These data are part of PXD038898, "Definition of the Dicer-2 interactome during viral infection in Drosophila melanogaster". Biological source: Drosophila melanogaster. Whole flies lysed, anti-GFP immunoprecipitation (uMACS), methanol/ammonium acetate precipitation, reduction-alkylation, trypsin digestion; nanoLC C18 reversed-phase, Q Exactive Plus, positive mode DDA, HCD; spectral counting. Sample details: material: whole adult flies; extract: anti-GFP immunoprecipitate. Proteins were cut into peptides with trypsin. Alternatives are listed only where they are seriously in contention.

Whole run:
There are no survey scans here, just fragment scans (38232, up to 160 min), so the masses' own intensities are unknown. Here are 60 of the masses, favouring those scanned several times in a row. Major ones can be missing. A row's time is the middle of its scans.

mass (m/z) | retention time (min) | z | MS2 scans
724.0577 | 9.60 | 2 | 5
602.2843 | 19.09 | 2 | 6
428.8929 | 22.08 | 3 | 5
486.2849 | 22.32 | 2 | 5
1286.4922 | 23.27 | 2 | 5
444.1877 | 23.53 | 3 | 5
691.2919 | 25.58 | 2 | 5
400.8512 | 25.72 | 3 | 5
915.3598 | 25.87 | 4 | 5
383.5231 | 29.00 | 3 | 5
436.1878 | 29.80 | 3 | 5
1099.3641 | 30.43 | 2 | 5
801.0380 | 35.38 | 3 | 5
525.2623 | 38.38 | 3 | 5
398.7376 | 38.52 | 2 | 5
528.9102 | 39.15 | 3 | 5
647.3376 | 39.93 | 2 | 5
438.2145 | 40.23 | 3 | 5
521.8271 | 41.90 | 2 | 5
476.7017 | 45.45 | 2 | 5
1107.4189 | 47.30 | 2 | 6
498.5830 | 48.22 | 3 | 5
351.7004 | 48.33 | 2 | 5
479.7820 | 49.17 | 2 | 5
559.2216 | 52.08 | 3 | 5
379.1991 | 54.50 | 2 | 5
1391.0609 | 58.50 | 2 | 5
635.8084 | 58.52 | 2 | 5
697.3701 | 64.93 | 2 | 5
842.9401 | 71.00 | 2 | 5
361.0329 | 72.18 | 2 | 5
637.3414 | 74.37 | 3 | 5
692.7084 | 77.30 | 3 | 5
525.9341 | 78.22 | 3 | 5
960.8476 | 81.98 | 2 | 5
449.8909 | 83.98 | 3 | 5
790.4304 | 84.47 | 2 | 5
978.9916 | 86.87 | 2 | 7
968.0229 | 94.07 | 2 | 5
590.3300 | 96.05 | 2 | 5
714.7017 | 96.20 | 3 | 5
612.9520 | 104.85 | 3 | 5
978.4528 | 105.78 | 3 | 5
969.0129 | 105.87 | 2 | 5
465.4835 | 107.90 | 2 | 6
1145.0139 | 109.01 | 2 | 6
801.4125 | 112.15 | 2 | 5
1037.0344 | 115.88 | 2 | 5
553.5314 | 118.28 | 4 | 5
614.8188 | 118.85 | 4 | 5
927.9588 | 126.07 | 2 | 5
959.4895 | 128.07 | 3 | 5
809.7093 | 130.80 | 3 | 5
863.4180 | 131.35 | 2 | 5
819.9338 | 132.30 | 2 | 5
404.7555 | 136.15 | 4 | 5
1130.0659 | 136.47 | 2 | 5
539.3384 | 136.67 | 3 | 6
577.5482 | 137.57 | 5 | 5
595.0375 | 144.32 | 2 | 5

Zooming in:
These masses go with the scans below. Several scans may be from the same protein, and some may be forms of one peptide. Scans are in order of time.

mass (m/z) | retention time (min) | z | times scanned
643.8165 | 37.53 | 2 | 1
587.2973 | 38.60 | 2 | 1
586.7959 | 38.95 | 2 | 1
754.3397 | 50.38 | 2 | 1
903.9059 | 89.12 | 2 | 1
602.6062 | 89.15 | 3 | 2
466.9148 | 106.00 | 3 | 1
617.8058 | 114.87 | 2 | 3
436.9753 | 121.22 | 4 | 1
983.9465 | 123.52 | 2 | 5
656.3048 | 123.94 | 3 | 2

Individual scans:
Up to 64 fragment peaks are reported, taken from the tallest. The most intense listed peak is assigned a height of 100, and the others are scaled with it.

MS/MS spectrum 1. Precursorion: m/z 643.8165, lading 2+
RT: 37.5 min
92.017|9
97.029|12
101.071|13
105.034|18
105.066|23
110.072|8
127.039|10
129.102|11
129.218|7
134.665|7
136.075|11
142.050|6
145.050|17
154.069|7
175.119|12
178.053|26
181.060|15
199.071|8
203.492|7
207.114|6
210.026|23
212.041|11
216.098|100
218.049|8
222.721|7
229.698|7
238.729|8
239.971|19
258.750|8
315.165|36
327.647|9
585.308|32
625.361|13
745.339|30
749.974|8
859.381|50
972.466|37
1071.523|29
Peptide call: SQVLNC(cam)PAQRN
Est. probability: 99%
From: Chitin-binding type-2 domain-containing protein (Dmel\CG34220, A8DY89)
Fragment annotation:
Q immonium: 101.071
b2-NH3: 199.071
b2: 216.098
b3: 315.165
y5: 585.308
y6: 745.339
y7: 859.381
y8: 972.466

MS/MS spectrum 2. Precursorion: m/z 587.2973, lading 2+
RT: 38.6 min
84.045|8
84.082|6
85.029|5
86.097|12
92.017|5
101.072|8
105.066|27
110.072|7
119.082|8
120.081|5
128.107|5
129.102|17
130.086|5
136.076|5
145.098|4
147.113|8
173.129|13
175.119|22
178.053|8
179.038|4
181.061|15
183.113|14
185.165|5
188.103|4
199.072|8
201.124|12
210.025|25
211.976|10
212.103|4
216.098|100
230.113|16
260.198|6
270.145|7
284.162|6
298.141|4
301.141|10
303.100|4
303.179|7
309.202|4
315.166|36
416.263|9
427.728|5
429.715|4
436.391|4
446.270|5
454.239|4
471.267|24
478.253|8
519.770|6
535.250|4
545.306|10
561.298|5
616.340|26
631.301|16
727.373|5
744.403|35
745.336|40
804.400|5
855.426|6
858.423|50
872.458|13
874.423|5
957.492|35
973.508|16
Peptide call: SQVLNC(cam)PAQR with an M+1 precursor
Est. probability: 99%
From: Chitin-binding type-2 domain-containing protein (Dmel\CG34220, A8DY89)
Fragment annotation:
Q-NH3 immonium: 84.045
L/I immonium: 86.097
Q immonium: 101.072
y1: 175.119
a2: 188.103
b2-NH3: 199.072
b2: 216.098
b3-NH3: 298.141
y2: 303.179
b3: 315.166
y7++: 429.715
y4-NH3: 454.239
y4: 471.267
y5: 631.301
y6: 745.336
y7: 858.423
y8: 957.492

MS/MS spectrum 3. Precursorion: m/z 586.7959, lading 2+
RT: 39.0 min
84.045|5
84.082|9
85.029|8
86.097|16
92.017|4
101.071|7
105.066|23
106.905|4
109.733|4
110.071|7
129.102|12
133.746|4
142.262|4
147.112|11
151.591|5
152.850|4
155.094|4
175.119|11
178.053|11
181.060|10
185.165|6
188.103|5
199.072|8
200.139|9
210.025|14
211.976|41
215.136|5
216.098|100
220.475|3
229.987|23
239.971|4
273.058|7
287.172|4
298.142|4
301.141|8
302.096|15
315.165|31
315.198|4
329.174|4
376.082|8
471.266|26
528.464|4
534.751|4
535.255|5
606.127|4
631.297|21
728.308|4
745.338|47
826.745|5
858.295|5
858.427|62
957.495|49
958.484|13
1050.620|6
Relative to scan 1, the neutral mass is about 114.04 Da lighter. The peaks in common include that scan's b2 and b3. Shifted by that mass: that scan's y5 to 471.266 (y4 here), y6 to 631.297 (y5 here), y7 to 745.338 (y6 here), y8 to 858.427 (y7 here).
Peptide call: SQVLNC(cam)PAQR
Est. probability: 99%
From: Chitin-binding type-2 domain-containing protein (Dmel\CG34220, A8DY89)
Fragment annotation:
Q-NH3 immonium: 84.045
L/I immonium: 86.097
Q immonium: 101.071
y1: 175.119
a2: 188.103
b2-NH3: 199.072
b2: 216.098
a3: 287.172
b3-NH3: 298.142
b3: 315.165
y4: 471.266
y5: 631.297
y6-NH3: 728.308
y6: 745.338
y7: 858.427
y8: 957.495

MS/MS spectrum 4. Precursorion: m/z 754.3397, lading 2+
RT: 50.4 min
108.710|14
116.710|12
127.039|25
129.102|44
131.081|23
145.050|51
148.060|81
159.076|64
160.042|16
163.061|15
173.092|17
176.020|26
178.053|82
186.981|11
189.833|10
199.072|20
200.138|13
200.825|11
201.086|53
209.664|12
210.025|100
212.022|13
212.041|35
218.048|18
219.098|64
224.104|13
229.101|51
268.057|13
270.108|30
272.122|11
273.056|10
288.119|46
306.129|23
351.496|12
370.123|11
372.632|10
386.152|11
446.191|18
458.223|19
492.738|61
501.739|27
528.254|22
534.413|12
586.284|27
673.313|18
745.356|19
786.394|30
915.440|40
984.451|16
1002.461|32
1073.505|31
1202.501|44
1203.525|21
Peptide call: AEAKGESIESAESAE
Est. probability: 99%
From: GH13361p (Mur18B, Q9VWK3)
Fragment annotation:
int. SA-CO: 131.081
y1: 148.060
int. SA: 159.076
a2: 173.092
int. AK: 200.138
b2: 201.086
y2: 219.098
b3: 272.122
y3-H2O: 288.119
y3: 306.129
b9++: 458.223
b10-H2O++: 492.738
b10++: 501.739
b11-H2O++: 528.254
b6: 586.284
b7: 673.313
b8: 786.394
b9: 915.440
b10-H2O: 984.451
b10: 1002.461
b11: 1073.505

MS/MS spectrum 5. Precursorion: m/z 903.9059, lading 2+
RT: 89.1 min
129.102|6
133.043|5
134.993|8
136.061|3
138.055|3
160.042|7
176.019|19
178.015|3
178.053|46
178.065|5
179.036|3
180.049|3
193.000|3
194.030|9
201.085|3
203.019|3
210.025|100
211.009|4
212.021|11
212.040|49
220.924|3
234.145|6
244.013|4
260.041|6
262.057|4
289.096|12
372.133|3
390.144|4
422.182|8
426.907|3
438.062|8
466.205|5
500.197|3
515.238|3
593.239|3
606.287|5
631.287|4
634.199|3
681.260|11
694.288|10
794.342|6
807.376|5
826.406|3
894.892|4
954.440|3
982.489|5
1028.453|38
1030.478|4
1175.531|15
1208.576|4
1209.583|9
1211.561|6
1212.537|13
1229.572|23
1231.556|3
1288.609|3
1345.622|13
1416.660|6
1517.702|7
Peptide call: C(cam)QTAGLFPHISGDC(cam)SR with an M+1 precursor
Est. probability: 99%
From: GH13361p (Mur18B, Q9VWK3)
Fragment annotation:
a1: 133.043
b2: 289.096
b3-H2O: 372.133
b3: 390.144
y3: 422.182
y8++: 466.205
b5-H2O: 500.197
b6: 631.287
y6: 681.260
y7: 794.342
precursor-NH3++: 894.892
y9: 1028.453
y10: 1175.531
y11: 1288.609
y12: 1345.622
y13: 1416.660
y14: 1517.702

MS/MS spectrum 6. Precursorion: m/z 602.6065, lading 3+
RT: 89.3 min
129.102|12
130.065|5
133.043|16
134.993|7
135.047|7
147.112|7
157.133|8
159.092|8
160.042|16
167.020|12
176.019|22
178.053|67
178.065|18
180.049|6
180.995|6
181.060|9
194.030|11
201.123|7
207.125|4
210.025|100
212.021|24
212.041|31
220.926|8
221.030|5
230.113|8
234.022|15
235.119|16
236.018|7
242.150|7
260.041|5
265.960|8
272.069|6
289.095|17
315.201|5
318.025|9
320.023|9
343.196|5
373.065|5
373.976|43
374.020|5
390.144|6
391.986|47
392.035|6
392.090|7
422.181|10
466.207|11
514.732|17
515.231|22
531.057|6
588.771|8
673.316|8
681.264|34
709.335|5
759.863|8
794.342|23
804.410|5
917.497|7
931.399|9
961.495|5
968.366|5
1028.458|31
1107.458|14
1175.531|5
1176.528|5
Peptide call: C(cam)QTAGLFPHISGDC(cam)SR
Est. probability: 99%
From: GH13361p (Mur18B, Q9VWK3)
Fragment annotation:
a1: 133.043
int. TAG: 230.113
int. AGL: 242.150
b2-NH3: 272.069
b2: 289.095
int. TAGL: 343.196
b3: 390.144
y3: 422.181
y8++: 466.207
y9++: 514.732
y9++ isotope: 515.231
y12++: 673.316
y6: 681.264
y7: 794.342
y8: 931.399
y9: 1028.458
y10: 1175.531
y10 isotope: 1176.528

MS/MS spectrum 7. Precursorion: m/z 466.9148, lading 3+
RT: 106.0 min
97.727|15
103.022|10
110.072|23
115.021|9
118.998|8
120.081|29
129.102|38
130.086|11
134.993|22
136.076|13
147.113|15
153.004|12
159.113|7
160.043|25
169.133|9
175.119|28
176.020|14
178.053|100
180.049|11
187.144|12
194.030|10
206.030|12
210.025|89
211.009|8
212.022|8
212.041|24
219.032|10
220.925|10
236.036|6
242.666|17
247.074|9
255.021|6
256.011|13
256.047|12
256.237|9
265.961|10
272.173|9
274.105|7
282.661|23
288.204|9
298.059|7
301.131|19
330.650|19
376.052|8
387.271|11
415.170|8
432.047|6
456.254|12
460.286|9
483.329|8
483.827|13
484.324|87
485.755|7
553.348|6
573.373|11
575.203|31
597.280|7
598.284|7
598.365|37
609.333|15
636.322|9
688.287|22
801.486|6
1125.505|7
Peptide call: YHNC(cam)LLNPVLR
Est. probability: 99%
From: GH13361p (Mur18B, Q9VWK3)
Fragment annotation:
H immonium: 110.072
Y immonium: 136.076
y1: 175.119
y4++: 242.666
y2: 288.204
b2: 301.131
y3: 387.271
b3: 415.170
y4: 484.324
b4: 575.203
y5: 598.365
b5: 688.287

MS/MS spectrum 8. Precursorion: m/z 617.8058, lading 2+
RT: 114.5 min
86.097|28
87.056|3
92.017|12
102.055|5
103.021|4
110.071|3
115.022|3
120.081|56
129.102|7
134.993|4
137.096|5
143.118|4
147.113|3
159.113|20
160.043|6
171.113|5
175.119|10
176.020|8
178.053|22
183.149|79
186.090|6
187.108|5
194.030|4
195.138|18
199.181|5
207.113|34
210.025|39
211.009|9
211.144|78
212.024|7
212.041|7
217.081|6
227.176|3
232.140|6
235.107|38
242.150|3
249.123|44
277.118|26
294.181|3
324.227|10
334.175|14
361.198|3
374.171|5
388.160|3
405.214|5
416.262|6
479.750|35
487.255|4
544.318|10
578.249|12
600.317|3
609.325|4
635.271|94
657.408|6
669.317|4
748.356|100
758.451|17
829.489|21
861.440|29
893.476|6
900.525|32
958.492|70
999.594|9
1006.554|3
Peptide call: FEPLIGGC(cam)WR
Est. probability: 99%
From: GH13361p (Mur18B, Q9VWK3)
Fragment annotation:
L/I immonium: 86.097
E immonium: 102.055
F immonium: 120.081
int. IG-CO: 143.118
int. IG: 171.113
y1: 175.119
int. PL-CO: 183.149
int. LI-CO: 199.181
int. PL: 211.144
int. LI: 227.176
a2: 249.123
b2: 277.118
int. PLI: 324.227
y2: 361.198
b3: 374.171
y8++: 479.750
b4: 487.255
y4: 578.249
y5: 635.271
y6: 748.356
y7: 861.440
y8: 958.492
Further peaks fit a co-eluting peptide: SFVAATIQAIGR [z=2] - y2 232.140, b2 235.107, b3 334.175, b4 405.214, y4 416.262, y5 544.318, y6 657.408, y7 758.451, y8 829.489, y9 900.525, y10 999.594

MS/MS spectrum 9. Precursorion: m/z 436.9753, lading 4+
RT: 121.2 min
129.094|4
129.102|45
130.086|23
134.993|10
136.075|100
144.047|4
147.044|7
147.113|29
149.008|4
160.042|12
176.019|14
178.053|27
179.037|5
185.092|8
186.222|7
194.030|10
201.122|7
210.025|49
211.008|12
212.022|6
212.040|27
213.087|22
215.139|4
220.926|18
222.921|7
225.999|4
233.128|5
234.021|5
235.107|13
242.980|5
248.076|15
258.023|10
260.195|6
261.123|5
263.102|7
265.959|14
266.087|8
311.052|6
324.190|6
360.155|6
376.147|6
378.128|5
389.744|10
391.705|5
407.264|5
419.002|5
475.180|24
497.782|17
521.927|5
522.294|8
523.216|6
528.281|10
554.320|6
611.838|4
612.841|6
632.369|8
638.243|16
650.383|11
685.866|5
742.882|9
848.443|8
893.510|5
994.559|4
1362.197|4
Peptide call: YPDFDLTDKKDFIK
Est. probability: 99%
From: Protein DEK (Dek, Q8T0D3)
Fragment annotation:
y1-H2O: 129.102
y1-NH3: 130.086
Y immonium: 136.075
y1: 147.113
a2: 233.128
y2: 260.195
b2: 261.123
int. PDF: 360.155
b3: 376.147
int. DFD: 378.128
y6++: 389.744
y3: 407.264
int. PDFD: 475.180
y8++: 497.782
y4: 522.294
b4: 523.216
y9++: 554.320
y10++: 611.838
y5-H2O: 632.369
b5: 638.243
y5: 650.383
y12++: 742.882
y7: 893.510
y8: 994.559

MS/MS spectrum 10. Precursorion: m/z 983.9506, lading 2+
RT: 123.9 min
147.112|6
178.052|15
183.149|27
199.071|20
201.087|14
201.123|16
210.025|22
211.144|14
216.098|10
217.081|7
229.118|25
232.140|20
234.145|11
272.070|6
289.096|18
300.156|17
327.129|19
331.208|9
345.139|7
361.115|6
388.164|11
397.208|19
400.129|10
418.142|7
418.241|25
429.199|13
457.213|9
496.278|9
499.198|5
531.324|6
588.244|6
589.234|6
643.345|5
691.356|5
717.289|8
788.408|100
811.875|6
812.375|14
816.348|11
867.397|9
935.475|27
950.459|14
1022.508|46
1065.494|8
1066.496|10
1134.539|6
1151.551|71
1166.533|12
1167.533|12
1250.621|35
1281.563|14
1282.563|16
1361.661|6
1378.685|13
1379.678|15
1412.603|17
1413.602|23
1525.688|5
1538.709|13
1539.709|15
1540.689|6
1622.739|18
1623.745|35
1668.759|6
Peptide call: DLAEC(cam)QVESFPC(cam)LSVGR
Est. probability: 99%
From: GH13361p (Mur18B, Q9VWK3)
Fragment annotation:
int. ES-H2O: 199.071
int. AE: 201.087
a2: 201.123
int. ES: 217.081
b2: 229.118
y2: 232.140
int. C(cam)Q: 289.096
b3: 300.156
y3: 331.208
int. AEC(cam): 361.115
int. C(cam)QV: 388.164
int. EC(cam)Q-H2O: 400.129
int. EC(cam)Q: 418.142
y4: 418.241
b4: 429.199
y5: 531.324
b5: 589.234
y6: 691.356
b6: 717.289
y7: 788.408
b7: 816.348
y8: 935.475
y9: 1022.508
y10: 1151.551
y11: 1250.621
y12-NH3: 1361.661
y12: 1378.685
y12 isotope: 1379.678
y13: 1538.709
y13 isotope: 1539.709

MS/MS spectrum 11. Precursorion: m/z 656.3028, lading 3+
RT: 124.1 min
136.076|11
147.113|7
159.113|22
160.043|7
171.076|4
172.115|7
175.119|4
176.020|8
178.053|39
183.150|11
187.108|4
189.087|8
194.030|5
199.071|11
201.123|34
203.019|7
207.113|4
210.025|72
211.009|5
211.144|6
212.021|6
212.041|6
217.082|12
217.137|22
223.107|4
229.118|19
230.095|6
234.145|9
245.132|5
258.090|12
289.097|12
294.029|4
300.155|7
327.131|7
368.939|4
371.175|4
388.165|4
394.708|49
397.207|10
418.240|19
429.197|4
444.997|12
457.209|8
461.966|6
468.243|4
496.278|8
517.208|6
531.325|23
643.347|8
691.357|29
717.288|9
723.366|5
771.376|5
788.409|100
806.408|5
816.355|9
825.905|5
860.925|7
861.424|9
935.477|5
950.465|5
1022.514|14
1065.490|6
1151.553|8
Same neutral mass as scan 10, at another charge and at about the same time. Shared peaks include scan 10's b7, y4, y5, y6, y7, y8, y9 and y10.
Peptide call: DLAEC(cam)QVESFPC(cam)LSVGR
Est. probability: 99%
From: GH13361p (Mur18B, Q9VWK3)
Fragment annotation:
int. SV-CO: 159.113
y1: 175.119
int. SV: 187.108
int. ES-CO: 189.087
int. ES-H2O: 199.071
a2: 201.123
int. ES: 217.082
b2: 229.118
int. PC(cam)-CO: 230.095
int. PC(cam): 258.090
int. C(cam)Q: 289.097
b3: 300.155
int. PC(cam)L: 371.175
int. C(cam)QV: 388.165
y7++: 394.708
y4: 418.240
b4: 429.197
y8++: 468.243
int. EC(cam)QV: 517.208
y5: 531.325
y6: 691.357
b6: 717.288
y7-NH3: 771.376
y7: 788.409
b7: 816.355
y8: 935.477
y9: 1022.514
y10: 1151.553

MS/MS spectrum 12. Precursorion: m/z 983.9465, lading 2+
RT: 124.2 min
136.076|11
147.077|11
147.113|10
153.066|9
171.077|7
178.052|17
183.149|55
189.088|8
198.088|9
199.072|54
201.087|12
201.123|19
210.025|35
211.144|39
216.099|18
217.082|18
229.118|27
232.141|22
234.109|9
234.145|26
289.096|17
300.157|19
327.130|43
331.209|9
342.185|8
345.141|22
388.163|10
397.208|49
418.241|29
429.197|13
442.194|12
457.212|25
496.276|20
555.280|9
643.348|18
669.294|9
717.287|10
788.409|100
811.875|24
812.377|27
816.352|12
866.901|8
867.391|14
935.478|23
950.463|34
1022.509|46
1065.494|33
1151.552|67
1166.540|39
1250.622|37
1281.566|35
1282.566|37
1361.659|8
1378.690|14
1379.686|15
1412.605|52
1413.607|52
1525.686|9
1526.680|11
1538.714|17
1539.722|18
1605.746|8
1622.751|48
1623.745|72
Same neutral mass as scan 11, at another charge and at about the same time. The peaks in common include scan 11's b4, b6, b7, y4, y7, y8, y9 and y10.
Peptide call: DLAEC(cam)QVESFPC(cam)LSVGR
Est. probability: 90%
From: GH13361p (Mur18B, Q9VWK3)
Fragment annotation:
a2: 201.123
b2: 229.118
y2: 232.141
b3: 300.157
y3: 331.209
int. C(cam)QV: 388.163
y4: 418.241
b4: 429.197
b6: 717.287
y7: 788.409
b7: 816.352
y8: 935.478
y9: 1022.509
y10: 1151.552
y11: 1250.622
y12-NH3: 1361.659
y12: 1378.690
y12 isotope: 1379.686
y13: 1538.714
y13 isotope: 1539.722

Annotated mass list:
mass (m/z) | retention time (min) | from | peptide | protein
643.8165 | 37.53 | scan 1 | SQVLNC(cam)PAQRN | Chitin-binding type-2 domain-containing protein (A8DY89)
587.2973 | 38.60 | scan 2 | SQVLNC(cam)PAQR with an M+1 precursor | Chitin-binding type-2 domain-containing protein (A8DY89)
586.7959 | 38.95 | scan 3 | SQVLNC(cam)PAQR | Chitin-binding type-2 domain-containing protein (A8DY89)
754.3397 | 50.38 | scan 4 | AEAKGESIESAESAE | Mur18B
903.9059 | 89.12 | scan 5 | C(cam)QTAGLFPHISGDC(cam)SR with an M+1 precursor | Mur18B
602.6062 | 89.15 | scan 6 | C(cam)QTAGLFPHISGDC(cam)SR | Mur18B
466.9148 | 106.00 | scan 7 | YHNC(cam)LLNPVLR | Mur18B
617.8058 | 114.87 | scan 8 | FEPLIGGC(cam)WR | Mur18B
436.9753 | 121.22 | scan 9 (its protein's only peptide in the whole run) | YPDFDLTDKKDFIK | Dek (rests on one peptide)
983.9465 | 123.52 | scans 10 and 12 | DLAEC(cam)QVESFPC(cam)LSVGR | Mur18B
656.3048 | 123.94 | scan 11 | DLAEC(cam)QVESFPC(cam)LSVGR | Mur18B

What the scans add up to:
- Scans 1, 2 and 3: 2 peptides of Chitin-binding type-2 domain-containing protein (Dmel\CG34220, A8DY89). These scans cover residues 716-726 of its 726 residues.
- Scans 4, 5, 6, 7, 8, 10, 11 and 12: 5 peptides of GH13361p (Mur18B, Q9VWK3). These scans cover residues 280-306, 331-347, 380-389 and 467-481 of its 481 residues.